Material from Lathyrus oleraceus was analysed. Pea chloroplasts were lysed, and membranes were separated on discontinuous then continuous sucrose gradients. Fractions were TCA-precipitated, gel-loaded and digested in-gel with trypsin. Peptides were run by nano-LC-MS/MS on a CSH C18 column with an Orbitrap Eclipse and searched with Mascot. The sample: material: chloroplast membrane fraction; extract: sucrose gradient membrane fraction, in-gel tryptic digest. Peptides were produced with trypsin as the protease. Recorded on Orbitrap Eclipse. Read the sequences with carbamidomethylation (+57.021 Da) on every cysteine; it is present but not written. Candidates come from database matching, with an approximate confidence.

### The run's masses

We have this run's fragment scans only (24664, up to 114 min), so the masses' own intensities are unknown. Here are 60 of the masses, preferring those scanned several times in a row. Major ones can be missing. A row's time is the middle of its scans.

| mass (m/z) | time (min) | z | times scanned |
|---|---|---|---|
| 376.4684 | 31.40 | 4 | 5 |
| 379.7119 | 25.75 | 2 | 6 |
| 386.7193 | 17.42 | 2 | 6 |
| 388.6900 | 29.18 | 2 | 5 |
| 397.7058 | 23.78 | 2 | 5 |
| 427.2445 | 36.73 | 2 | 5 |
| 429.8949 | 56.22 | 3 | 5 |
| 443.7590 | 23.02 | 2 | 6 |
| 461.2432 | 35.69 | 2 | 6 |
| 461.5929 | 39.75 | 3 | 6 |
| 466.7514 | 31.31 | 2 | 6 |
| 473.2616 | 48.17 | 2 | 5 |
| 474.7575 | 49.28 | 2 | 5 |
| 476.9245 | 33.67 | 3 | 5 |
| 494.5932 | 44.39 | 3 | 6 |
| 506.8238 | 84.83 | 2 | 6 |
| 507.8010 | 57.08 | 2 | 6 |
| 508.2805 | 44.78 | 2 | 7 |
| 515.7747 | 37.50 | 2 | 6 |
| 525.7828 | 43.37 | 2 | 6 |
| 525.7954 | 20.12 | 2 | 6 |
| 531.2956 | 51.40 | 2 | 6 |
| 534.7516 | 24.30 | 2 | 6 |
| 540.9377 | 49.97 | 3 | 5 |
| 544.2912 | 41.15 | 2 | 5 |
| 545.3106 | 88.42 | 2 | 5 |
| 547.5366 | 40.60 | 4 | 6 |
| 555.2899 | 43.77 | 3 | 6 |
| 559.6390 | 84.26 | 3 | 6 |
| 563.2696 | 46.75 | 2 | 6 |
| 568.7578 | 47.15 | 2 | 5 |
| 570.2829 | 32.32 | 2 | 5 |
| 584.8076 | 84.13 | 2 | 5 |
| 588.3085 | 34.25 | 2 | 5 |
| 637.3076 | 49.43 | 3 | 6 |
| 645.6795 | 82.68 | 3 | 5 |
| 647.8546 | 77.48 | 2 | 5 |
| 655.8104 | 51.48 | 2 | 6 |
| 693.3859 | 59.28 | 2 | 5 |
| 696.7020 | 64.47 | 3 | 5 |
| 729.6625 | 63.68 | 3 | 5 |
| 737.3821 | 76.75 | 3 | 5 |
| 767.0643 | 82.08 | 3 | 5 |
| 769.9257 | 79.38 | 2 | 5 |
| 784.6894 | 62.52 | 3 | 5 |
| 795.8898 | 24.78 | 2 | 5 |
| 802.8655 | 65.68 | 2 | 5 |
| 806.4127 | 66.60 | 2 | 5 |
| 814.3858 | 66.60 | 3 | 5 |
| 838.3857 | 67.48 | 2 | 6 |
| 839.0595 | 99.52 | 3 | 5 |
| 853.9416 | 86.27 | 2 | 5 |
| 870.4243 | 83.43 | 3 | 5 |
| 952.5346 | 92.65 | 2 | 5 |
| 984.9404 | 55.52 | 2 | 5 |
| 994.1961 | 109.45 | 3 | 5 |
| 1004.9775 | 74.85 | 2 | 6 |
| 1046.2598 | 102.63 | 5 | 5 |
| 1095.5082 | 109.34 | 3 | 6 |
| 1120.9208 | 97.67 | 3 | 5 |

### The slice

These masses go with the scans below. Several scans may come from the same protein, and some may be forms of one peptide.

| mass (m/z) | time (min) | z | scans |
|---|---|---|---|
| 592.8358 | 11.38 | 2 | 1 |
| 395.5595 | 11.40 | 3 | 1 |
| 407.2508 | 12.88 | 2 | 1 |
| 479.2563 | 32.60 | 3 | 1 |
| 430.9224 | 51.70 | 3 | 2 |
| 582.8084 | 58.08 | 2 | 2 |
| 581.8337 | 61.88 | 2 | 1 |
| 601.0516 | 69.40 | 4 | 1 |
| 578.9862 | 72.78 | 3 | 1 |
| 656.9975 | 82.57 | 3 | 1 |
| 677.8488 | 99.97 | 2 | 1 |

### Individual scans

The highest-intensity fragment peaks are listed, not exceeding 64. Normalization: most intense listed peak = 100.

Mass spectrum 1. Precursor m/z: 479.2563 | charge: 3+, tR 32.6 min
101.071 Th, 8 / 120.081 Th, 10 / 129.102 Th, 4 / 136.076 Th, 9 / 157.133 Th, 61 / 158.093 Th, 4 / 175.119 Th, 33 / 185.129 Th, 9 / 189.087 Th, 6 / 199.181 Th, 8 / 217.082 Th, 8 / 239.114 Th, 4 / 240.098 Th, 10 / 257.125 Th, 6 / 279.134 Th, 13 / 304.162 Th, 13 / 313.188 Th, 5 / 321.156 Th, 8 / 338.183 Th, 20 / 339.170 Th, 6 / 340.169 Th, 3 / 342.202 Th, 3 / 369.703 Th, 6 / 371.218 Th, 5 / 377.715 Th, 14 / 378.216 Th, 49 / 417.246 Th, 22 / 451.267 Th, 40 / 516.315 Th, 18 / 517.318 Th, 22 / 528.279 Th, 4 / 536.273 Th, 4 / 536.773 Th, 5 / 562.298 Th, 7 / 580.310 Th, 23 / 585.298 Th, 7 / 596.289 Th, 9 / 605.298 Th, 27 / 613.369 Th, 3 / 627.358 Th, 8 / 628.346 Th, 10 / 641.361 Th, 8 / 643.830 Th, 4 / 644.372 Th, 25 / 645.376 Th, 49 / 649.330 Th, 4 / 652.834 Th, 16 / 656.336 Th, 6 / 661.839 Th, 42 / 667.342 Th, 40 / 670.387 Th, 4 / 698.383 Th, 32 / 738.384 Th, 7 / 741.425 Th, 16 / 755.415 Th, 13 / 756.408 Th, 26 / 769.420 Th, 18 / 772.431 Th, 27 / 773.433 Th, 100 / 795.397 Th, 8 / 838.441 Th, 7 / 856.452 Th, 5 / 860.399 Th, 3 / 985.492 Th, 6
Candidate peptides: {"IIREEGASELYR": "99%"}
Ion assignments:
136.076 → immonium Y
158.093 → y1-NH3
175.119 → y1
199.181 → a2
321.156 → y2-NH3
338.183 → y2
451.267 → y3
528.279 → int(IREE)
562.298 → y4-H2O
580.310 → y4
596.289 → y10-H2O(2+)
605.298 → y10(2+)
613.369 → a5
641.361 → b5
649.330 → y5-H2O
652.834 → y11-H2O(2+)
661.839 → y11(2+)
667.342 → y5
670.387 → a6
698.383 → b6
738.384 → y6
741.425 → a7
769.420 → b7
795.397 → y7
838.441 → b8-H2O
856.452 → b8
985.492 → b9
Likely co-fragmented peptide: AIQQVLER (2+, m/z 478.78): b2 185.129, y2 304.162, b3 313.188, y3 417.246, y4 516.315, y5 644.372, y6 772.431

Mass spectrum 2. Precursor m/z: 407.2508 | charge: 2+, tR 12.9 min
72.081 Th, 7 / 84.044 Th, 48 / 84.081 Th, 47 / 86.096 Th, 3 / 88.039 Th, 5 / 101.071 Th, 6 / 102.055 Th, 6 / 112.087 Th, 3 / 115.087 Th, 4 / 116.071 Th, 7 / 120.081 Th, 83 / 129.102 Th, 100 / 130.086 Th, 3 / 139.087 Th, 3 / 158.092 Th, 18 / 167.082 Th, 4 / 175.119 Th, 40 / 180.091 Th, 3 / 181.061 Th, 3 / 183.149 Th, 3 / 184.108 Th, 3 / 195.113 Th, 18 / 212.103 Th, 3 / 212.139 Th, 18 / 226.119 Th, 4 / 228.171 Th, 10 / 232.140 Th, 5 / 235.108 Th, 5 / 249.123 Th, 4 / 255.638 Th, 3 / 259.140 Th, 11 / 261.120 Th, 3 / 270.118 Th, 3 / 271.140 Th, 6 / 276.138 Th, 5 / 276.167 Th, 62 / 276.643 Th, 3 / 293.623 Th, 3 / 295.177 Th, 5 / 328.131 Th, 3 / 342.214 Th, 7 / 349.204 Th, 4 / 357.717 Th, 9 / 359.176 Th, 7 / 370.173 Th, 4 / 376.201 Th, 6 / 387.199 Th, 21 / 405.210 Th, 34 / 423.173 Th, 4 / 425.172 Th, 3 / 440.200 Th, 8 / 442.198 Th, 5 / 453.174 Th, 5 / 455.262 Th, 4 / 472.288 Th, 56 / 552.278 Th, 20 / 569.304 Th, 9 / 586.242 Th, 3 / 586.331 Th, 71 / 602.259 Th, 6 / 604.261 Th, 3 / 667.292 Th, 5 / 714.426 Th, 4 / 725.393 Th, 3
Candidate peptides: {"VKNPSLR": "90%"}
Ion assignments:
72.081 → immonium V
84.081 → immonium K-NH3
86.096 → immonium L/I
112.087 → immonium R-NH3
158.092 → y1-NH3
175.119 → y1
228.171 → b2
342.214 → b3
349.204 → y6-NH3(2+)
357.717 → y6(2+)
455.262 → y4-NH3
472.288 → y4
569.304 → y5-NH3
586.331 → y5
714.426 → y6

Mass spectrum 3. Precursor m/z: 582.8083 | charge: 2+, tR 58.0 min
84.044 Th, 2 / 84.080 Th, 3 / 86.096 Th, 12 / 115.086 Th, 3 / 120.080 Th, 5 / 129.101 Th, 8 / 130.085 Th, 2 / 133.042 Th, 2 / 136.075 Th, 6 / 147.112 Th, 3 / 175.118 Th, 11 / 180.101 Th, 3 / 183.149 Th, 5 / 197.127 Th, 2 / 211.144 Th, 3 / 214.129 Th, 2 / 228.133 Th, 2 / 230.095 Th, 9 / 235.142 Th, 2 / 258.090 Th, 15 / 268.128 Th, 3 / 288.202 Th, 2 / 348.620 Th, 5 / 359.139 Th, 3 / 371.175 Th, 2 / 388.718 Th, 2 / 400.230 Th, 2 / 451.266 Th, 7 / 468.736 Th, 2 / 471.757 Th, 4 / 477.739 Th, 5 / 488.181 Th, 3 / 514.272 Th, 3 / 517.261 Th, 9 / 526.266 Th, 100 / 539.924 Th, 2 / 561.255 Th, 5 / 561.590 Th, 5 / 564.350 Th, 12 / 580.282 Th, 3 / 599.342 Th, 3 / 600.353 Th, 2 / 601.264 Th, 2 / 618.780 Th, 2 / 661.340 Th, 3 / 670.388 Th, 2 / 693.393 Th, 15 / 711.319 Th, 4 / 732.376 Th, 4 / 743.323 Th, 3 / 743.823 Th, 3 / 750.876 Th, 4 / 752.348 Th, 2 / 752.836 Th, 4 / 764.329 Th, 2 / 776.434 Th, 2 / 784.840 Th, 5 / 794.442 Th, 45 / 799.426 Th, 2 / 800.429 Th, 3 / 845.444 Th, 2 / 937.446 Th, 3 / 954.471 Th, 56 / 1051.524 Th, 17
Candidate peptides: {"IPCTELYIR": "99%"}
Ion assignments:
84.044 → immonium E-H2O
86.096 → immonium L/I
133.042 → immonium C(cam)
136.075 → immonium Y
175.118 → y1
183.149 → a2
211.144 → b2
230.095 → int(PC-CO)
258.090 → int(PC)
288.202 → y2
359.139 → int(PCT)
371.175 → b3
388.718 → y6-H2O(2+)
451.266 → y3
468.736 → y7-H2O(2+)
477.739 → y7(2+)
488.181 → int(PCTE)
517.261 → y8-H2O(2+)
526.266 → y8(2+)
564.350 → y4
601.264 → b5
693.393 → y5
764.329 → int(PCTELY)
776.434 → y6-H2O
794.442 → y6
937.446 → y7-NH3
954.471 → y7
1051.524 → y8

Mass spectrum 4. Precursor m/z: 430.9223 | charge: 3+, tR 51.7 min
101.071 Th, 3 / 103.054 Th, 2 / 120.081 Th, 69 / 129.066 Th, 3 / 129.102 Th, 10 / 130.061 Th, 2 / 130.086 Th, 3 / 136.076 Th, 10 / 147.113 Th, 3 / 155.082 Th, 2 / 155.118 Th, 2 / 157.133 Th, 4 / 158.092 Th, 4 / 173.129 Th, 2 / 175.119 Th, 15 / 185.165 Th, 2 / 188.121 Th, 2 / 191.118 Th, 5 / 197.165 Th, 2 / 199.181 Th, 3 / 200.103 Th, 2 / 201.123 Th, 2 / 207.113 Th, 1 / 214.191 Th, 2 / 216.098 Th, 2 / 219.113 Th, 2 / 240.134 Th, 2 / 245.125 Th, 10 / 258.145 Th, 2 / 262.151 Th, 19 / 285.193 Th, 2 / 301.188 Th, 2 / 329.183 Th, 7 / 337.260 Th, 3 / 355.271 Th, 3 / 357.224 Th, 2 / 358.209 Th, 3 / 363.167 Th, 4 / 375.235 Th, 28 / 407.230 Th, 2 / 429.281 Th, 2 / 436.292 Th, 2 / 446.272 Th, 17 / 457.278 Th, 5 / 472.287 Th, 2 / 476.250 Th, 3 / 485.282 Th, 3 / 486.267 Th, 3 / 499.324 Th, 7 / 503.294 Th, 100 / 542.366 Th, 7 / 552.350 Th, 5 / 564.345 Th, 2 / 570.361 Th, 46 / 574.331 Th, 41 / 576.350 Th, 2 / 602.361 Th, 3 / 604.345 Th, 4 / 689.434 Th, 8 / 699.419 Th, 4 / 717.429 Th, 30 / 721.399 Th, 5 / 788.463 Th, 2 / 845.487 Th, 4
Candidate peptides: {"KLISGAFAGAISR": "99%"}
Ion assignments:
101.071 → int(GA-CO)
120.081 → immonium F
129.066 → int(GA)
158.092 → y1-NH3
173.129 → int(IS-CO)
175.119 → y1
188.121 → y3(2+)
191.118 → int(AF-CO)
200.103 → int(AGA)
201.123 → int(IS)
214.191 → a2
216.098 → int(SGA)
219.113 → int(AF)
240.134 → int(ISG-H2O)
245.125 → y2-NH3
258.145 → int(ISG)
262.151 → y2
329.183 → int(ISGA)
337.260 → b3-H2O
355.271 → b3
357.224 → y3-H2O
358.209 → y3-NH3
363.167 → int(SGAF)
375.235 → y3
446.272 → y4
485.282 → y5-H2O
486.267 → y5-NH3
499.324 → b5
503.294 → y5
542.366 → a6
552.350 → b6-H2O
570.361 → b6
574.331 → y6
689.434 → a7
699.419 → b7-H2O
717.429 → b7
721.399 → y7
788.463 → b8
845.487 → b9

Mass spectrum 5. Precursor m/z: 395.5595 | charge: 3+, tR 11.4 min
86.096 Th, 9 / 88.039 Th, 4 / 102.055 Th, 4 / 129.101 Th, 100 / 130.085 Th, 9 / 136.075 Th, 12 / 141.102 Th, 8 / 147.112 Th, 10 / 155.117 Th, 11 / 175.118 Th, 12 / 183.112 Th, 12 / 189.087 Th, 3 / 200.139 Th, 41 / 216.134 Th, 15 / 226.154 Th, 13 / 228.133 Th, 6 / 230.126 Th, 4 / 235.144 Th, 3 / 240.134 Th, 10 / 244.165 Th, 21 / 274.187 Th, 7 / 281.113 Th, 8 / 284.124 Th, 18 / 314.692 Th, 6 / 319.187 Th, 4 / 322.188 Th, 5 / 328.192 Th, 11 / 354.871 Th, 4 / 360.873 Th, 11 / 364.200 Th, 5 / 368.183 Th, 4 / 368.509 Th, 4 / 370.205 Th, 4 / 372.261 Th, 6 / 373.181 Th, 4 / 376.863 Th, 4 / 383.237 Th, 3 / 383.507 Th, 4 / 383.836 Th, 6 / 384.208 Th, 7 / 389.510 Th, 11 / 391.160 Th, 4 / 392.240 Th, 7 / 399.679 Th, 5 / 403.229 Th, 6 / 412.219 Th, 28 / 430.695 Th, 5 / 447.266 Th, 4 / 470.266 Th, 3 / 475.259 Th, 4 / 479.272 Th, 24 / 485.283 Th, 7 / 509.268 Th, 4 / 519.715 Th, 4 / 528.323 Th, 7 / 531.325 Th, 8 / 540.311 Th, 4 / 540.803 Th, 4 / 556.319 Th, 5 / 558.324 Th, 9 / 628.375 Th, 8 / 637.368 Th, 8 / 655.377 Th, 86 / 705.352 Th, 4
Candidate peptides: {"NLSSKPGEKPK": "99%"}
Ion assignments:
86.096 → immonium L/I
102.055 → immonium E
129.101 → y1-H2O
130.085 → y1-NH3
147.112 → y1
200.139 → a2
226.154 → y2-H2O
228.133 → b2
244.165 → y2
284.124 → int(PGE)
319.187 → y6-H2O(2+)
328.192 → y6(2+)
372.261 → y3
383.237 → y7-H2O(2+)
392.240 → y7(2+)
412.219 → int(KPGE)
470.266 → y9-H2O(2+)
479.272 → y9(2+)
509.268 → int(PGEKP)
540.311 → y5-H2O
558.324 → y5
637.368 → y6-H2O
655.377 → y6

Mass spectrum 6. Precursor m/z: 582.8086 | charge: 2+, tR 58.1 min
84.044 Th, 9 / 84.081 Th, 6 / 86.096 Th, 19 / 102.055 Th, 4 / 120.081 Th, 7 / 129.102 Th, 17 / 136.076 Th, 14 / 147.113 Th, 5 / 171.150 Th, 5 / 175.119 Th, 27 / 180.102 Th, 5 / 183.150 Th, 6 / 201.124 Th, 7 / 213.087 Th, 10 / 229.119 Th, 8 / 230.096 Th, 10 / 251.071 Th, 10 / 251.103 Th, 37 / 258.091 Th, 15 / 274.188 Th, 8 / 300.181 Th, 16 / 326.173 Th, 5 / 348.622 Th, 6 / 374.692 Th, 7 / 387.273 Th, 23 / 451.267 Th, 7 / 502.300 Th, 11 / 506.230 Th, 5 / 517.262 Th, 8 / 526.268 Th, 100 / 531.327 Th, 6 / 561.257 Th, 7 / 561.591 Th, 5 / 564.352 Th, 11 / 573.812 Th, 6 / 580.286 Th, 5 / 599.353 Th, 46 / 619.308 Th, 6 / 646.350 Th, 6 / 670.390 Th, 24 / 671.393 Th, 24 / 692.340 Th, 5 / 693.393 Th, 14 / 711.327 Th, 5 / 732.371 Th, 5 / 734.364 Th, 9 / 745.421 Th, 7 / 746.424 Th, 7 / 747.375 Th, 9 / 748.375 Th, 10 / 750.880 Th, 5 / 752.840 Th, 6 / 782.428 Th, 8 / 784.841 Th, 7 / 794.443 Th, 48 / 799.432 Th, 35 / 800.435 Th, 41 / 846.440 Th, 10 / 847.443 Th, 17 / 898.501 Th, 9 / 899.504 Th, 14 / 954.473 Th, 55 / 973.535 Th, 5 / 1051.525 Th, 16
Same precursor as scan 3 and at about the same time. Recurring here: that scan's y1, y3, y4, y5, y6, y7, y8 and y8(2+).
Candidate peptides: {"IPCTELYIR": "99%"}
Ion assignments:
84.044 → immonium E-H2O
86.096 → immonium L/I
102.055 → immonium E
136.076 → immonium Y
175.119 → y1
183.150 → a2
451.267 → y3
517.262 → y8-H2O(2+)
526.268 → y8(2+)
564.352 → y4
693.393 → y5
794.443 → y6
954.473 → y7
1051.525 → y8

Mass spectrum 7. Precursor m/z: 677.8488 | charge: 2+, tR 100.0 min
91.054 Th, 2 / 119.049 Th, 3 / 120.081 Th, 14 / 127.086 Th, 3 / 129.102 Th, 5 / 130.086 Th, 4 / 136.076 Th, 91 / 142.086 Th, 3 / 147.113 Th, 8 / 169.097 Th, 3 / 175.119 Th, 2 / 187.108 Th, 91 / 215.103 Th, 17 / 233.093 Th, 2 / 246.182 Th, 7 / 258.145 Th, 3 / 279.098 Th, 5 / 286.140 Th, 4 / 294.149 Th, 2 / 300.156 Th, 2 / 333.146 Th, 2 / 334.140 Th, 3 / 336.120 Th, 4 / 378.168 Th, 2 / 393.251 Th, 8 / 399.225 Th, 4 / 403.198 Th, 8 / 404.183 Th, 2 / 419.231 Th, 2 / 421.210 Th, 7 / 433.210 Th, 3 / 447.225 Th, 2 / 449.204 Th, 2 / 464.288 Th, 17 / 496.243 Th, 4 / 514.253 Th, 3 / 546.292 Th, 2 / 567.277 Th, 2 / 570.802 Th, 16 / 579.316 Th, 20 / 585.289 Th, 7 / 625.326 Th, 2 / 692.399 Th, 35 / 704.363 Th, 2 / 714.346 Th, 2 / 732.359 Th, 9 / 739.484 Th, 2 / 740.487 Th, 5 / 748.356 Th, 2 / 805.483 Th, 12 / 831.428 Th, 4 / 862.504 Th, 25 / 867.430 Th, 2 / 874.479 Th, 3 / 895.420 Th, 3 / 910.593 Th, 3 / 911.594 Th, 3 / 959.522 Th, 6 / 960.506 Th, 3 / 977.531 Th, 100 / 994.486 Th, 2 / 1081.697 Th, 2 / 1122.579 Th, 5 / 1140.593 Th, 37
Candidate peptides: {"DVYN(deam)GLLDAFVK": "99%"}
Ion assignments:
120.081 → immonium F
129.102 → y1-H2O
130.086 → y1-NH3
136.076 → immonium Y
147.113 → y1
187.108 → a2
215.103 → b2
246.182 → y2
279.098 → int(YN(deam))
286.140 → int(N(deam)GL)
300.156 → int(LDA)
334.140 → int(DAF)
336.120 → int(YN(deam)G)
378.168 → b3
393.251 → y3
399.225 → int(N(deam)GLL)
433.210 → int(DAFV)
447.225 → int(LDAF)
449.204 → int(YN(deam)GL)
464.288 → y4
570.802 → y10(2+)
579.316 → y5
692.399 → y6
805.483 → y7
862.504 → y8
959.522 → y9-H2O
960.506 → y9-NH3
977.531 → y9
1122.579 → y10-H2O
1140.593 → y10

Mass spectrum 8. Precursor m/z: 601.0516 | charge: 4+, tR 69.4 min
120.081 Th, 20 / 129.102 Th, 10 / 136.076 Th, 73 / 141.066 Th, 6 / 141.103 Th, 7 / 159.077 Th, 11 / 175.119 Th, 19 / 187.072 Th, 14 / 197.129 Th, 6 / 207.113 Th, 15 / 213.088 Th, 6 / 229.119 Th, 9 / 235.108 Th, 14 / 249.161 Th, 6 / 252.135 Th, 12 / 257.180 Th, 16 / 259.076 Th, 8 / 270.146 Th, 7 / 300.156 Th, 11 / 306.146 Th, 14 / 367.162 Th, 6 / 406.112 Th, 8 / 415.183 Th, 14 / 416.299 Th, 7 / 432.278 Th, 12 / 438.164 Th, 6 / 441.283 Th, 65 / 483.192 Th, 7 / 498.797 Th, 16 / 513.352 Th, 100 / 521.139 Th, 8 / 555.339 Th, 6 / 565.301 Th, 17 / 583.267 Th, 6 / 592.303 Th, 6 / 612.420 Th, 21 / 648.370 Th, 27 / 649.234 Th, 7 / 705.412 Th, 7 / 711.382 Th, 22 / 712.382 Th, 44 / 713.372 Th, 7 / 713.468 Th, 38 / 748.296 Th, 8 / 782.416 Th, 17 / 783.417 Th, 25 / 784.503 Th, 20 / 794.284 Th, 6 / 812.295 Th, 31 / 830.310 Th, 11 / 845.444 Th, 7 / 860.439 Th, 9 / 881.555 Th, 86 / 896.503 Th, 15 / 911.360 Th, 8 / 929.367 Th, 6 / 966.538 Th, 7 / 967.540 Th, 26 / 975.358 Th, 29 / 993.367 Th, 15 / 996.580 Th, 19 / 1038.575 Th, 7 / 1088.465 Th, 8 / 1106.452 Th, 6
Candidate peptides: {"EM(ox)M(ox)DKYYIGEIDPATVPLKR": "99%"}
Ion assignments:
136.076 → immonium Y
159.077 → int(GE-CO)
175.119 → y1
187.072 → int(GE)
197.129 → int(VP)
213.088 → b2-CH4SO
229.119 → int(ID)
252.135 → int(PAT-H2O)
257.180 → y4(2+)
259.076 → b2-H2O
270.146 → int(PAT)
300.156 → int(IGE)
406.112 → b3-H2O
415.183 → int(GEID)
416.299 → y3
432.278 → y8-H2O(2+)
441.283 → y8(2+)
498.797 → y9(2+)
513.352 → y4
521.139 → b4-H2O
555.339 → y10(2+)
612.420 → y5
648.370 → y12(2+)
649.234 → b5-H2O
713.468 → y6
784.503 → y7
812.295 → b6-H2O
830.310 → b6
881.555 → y8
929.367 → b7-CH4SO
975.358 → b7-H2O
993.367 → b7
996.580 → y9
1106.452 → b8

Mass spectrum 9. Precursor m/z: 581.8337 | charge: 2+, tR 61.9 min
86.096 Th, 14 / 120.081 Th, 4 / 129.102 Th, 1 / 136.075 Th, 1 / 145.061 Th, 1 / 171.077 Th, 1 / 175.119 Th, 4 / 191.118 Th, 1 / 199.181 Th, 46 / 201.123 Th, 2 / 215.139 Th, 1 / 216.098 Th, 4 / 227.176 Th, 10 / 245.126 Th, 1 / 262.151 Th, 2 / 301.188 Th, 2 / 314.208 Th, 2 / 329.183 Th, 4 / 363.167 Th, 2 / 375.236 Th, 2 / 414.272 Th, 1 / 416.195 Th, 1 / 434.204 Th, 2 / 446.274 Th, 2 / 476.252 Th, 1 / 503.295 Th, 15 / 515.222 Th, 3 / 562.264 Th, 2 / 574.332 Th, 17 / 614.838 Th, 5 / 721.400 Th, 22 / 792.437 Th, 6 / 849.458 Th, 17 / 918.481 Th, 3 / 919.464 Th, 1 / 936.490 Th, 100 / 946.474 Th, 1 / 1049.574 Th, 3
Compared with scan 4, this peptide measures about 128.09 Da lighter. Shared peaks include that scan's y1, y2, y3, y4, y5, y6 and y7. Moved by the same mass: that scan's b3 to 227.176 (b2 here).
Candidate peptides: {"LISGAFAGAISR": "99%"}
Ion assignments:
86.096 → immonium L/I
120.081 → immonium F
145.061 → int(SG)
175.119 → y1
199.181 → a2
201.123 → int(IS)
216.098 → int(SGA)
227.176 → b2
245.126 → y2-NH3
262.151 → y2
314.208 → b3
329.183 → int(ISGA)
363.167 → int(SGAF)
375.236 → y3
446.274 → y4
503.295 → y5
574.332 → y6
721.400 → y7
792.437 → y8
849.458 → y9
918.481 → y10-H2O
919.464 → y10-NH3
936.490 → y10
1049.574 → y11

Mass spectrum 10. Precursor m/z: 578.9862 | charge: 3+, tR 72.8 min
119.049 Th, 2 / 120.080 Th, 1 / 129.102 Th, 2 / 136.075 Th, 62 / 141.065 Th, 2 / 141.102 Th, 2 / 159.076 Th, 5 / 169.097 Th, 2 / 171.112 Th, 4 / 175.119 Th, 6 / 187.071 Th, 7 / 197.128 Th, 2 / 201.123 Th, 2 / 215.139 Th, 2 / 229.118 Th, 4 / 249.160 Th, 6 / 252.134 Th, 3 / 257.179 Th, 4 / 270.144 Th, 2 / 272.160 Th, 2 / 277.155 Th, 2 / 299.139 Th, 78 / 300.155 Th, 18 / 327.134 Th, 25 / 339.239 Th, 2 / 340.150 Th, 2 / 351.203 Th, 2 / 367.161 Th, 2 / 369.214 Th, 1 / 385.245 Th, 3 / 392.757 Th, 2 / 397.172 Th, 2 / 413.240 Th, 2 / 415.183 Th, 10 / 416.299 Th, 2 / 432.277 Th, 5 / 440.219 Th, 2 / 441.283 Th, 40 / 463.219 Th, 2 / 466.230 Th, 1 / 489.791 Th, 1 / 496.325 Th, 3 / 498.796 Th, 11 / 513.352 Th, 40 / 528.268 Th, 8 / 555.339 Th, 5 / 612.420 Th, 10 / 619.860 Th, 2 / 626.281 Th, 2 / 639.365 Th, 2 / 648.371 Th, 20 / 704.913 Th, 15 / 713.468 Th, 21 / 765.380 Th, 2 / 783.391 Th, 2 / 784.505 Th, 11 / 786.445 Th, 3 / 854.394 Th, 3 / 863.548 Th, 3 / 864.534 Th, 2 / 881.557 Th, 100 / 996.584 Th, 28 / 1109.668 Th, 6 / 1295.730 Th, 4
Compared with scan 8, this peptide measures about 666.24 Da lighter. Shared peaks include that scan's y6, y7, y8, y8(2+), y9, y9(2+), y10(2+) and y12(2+). Moved by the same mass: scan 8's b7 to 327.134 (b2 here), b8 to 440.219 (b3 here).
Candidate peptides: {"YYIGEIDPATVPLKR": "99%"}
Ion assignments:
136.075 → immonium Y
141.102 → int(PA-CO)
159.076 → int(GE-CO)
169.097 → int(PA)
171.112 → int(IG)
175.119 → y1
187.071 → int(GE)
197.128 → int(VP)
201.123 → int(TV)
229.118 → int(ID)
249.160 → int(YI-CO)
252.134 → int(PAT-H2O)
257.179 → y4(2+)
270.144 → int(PAT)
272.160 → int(ATV)
277.155 → int(YI)
299.139 → a2
300.155 → int(IGE)
327.134 → b2
339.239 → int(PLK)
369.214 → int(PATV)
392.757 → y7(2+)
413.240 → int(IGEI)
415.183 → int(GEID)
416.299 → y3
432.277 → y8-H2O(2+)
440.219 → b3
441.283 → y8(2+)
463.219 → int(YIGE)
489.791 → y9-H2O(2+)
496.325 → y4-NH3
498.796 → y9(2+)
513.352 → y4
555.339 → y10(2+)
612.420 → y5
619.860 → y11(2+)
626.281 → b5
639.365 → y12-H2O(2+)
648.371 → y12(2+)
704.913 → y13(2+)
713.468 → y6
784.505 → y7
786.445 → y14(2+)
854.394 → b7
863.548 → y8-H2O
864.534 → y8-NH3
881.557 → y8
996.584 → y9
1109.668 → y10
1295.730 → y12

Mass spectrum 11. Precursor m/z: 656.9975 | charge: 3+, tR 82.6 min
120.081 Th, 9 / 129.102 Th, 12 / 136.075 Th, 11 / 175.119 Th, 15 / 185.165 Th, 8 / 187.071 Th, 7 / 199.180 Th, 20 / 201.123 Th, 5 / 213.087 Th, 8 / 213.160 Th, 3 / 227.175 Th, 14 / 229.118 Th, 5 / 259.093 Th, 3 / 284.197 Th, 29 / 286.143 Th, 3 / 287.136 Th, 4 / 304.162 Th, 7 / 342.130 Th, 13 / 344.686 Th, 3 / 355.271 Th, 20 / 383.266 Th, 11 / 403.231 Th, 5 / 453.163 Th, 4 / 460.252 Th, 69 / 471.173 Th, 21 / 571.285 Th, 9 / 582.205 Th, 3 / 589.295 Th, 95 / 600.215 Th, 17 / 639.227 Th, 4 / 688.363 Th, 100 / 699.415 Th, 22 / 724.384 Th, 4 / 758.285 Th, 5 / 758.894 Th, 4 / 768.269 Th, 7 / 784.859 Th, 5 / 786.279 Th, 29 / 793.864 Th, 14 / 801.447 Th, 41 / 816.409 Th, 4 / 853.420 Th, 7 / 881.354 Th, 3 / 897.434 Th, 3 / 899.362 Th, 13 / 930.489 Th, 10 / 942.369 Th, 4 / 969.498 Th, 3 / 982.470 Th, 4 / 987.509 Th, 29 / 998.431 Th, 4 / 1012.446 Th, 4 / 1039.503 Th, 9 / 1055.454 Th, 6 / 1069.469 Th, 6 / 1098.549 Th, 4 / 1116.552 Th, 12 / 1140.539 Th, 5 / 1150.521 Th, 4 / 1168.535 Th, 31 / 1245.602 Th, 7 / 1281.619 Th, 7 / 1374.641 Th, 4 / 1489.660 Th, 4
Candidate peptides: {"ILGVPDEEEGEIVEGVER": "99%"}
Ion assignments:
175.119 → y1
185.165 → int(IV-CO)
187.071 → int(EG)
199.180 → a2
201.123 → int(VE-CO)
213.087 → int(PD)
213.160 → int(IV)
227.175 → b2
229.118 → int(VE)
259.093 → int(EE)
284.197 → b3
286.143 → y5-H2O(2+)
287.136 → y2-NH3
304.162 → y2
342.130 → int(PDE)
344.686 → y6(2+)
355.271 → a4
383.266 → b4
403.231 → y3
460.252 → y4
471.173 → int(PDEE)
571.285 → y5-H2O
589.295 → y5
600.215 → int(PDEEE)
688.363 → y6
724.384 → b7
784.859 → y14-H2O(2+)
793.864 → y14(2+)
801.447 → y7
930.489 → y8
969.498 → y9-H2O
982.470 → b9
987.509 → y9
1039.503 → b10
1098.549 → y10-H2O
1116.552 → y10
1140.539 → a11
1150.521 → b11-H2O
1168.535 → b11
1245.602 → y11
1281.619 → b12
1374.641 → y12
1489.660 → y13

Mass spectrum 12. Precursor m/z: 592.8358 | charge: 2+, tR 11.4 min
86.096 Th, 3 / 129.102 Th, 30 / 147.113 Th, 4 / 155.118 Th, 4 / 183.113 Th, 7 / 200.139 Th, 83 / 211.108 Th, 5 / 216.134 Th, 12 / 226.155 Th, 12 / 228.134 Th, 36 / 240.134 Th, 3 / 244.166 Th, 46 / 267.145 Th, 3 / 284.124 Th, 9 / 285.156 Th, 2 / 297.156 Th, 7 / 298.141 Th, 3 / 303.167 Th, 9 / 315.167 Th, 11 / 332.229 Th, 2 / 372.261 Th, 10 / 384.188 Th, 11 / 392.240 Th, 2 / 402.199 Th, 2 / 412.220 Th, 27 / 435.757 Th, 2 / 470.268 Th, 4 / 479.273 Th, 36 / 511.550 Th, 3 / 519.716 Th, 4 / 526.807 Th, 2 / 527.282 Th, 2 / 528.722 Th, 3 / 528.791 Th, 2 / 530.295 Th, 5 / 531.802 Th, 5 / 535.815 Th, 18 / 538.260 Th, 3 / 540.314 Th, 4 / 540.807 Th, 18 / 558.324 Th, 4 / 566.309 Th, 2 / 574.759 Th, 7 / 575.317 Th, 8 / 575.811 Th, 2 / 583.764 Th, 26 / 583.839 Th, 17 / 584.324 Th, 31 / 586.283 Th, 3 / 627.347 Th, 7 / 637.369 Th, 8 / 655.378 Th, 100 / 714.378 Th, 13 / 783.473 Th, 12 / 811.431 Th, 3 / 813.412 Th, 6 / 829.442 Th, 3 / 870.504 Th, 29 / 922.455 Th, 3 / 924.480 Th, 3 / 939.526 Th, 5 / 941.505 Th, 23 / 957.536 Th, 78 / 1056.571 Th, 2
Same neutral mass as scan 5, at another charge and at about the same time. Shared peaks include scan 5's b2, y1, y2, y3, y5, y6, y7(2+) and y9(2+).
Candidate peptides: {"NLSSKPGEKPK": "99%"}
Ion assignments:
86.096 → immonium L/I
129.102 → y1-H2O
147.113 → y1
200.139 → a2
211.108 → b2-NH3
216.134 → int(SK)
226.155 → y2-H2O
228.134 → b2
244.166 → y2
284.124 → int(PGE)
285.156 → int(SSK-H2O)
297.156 → b3-H2O
298.141 → b3-NH3
303.167 → int(SSK)
315.167 → b3
372.261 → y3
384.188 → b4-H2O
392.240 → y7(2+)
402.199 → b4
412.220 → int(KPGE)
435.757 → y8(2+)
470.268 → y9-H2O(2+)
479.273 → y9(2+)
526.807 → y10-H2O(2+)
530.295 → b5
535.815 → y10(2+)
540.314 → y5-H2O
558.324 → y5
584.324 → p-NH3(2+)
627.347 → b6
637.369 → y6-H2O
655.378 → y6
783.473 → y7
813.412 → b8
870.504 → y8
924.480 → b9-NH3
939.526 → y9-H2O
941.505 → b9
957.536 → y9

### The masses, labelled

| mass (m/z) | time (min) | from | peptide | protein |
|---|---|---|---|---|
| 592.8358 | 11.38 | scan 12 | NLSSKPGEKPK | Adenine nucleotide transporter bt1 (A0A9D4W3W1) |
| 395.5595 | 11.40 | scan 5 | NLSSKPGEKPK | Adenine nucleotide transporter bt1 (A0A9D4W3W1) |
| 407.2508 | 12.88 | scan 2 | VKNPSLR | Adenine nucleotide transporter bt1 (A0A9D4W3W1) |
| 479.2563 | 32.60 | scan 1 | IIREEGASELYR | Adenine nucleotide transporter bt1 (A0A9D4W3W1) |
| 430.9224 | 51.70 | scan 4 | KLISGAFAGAISR | Adenine nucleotide transporter bt1 (A0A9D4W3W1) |
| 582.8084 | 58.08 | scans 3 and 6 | IPCTELYIR | Adenine nucleotide transporter bt1 (A0A9D4W3W1) |
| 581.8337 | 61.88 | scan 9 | LISGAFAGAISR | Adenine nucleotide transporter bt1 (A0A9D4W3W1) |
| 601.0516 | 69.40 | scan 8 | EM(ox)M(ox)DKYYIGEIDPATVPLKR | Cytochrome b5 isoform E (A0A9D4WMB3) |
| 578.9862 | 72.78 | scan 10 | YYIGEIDPATVPLKR | Cytochrome b5 isoform E (A0A9D4WMB3) |
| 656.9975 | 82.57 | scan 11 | ILGVPDEEEGEIVEGVER | Adenine nucleotide transporter bt1 (A0A9D4W3W1) |
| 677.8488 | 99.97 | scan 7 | DVYN(deam)GLLDAFVK | Adenine nucleotide transporter bt1 (A0A9D4W3W1) |

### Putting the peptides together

- Scans 1, 2, 3, 4, 5, 6, 7, 9, 11 and 12: 8 peptides of Adenine nucleotide transporter bt1 (KIW84_060801, A0A9D4W3W1). These scans cover residues 81-89, 99-116, 129-148, 214-224 and 260-283 of its 415 residues.
- Scans 8 and 10: 2 peptides of Cytochrome b5 isoform E (KIW84_052304, A0A9D4WMB3). These scans cover residues 70-89 of its 133 residues.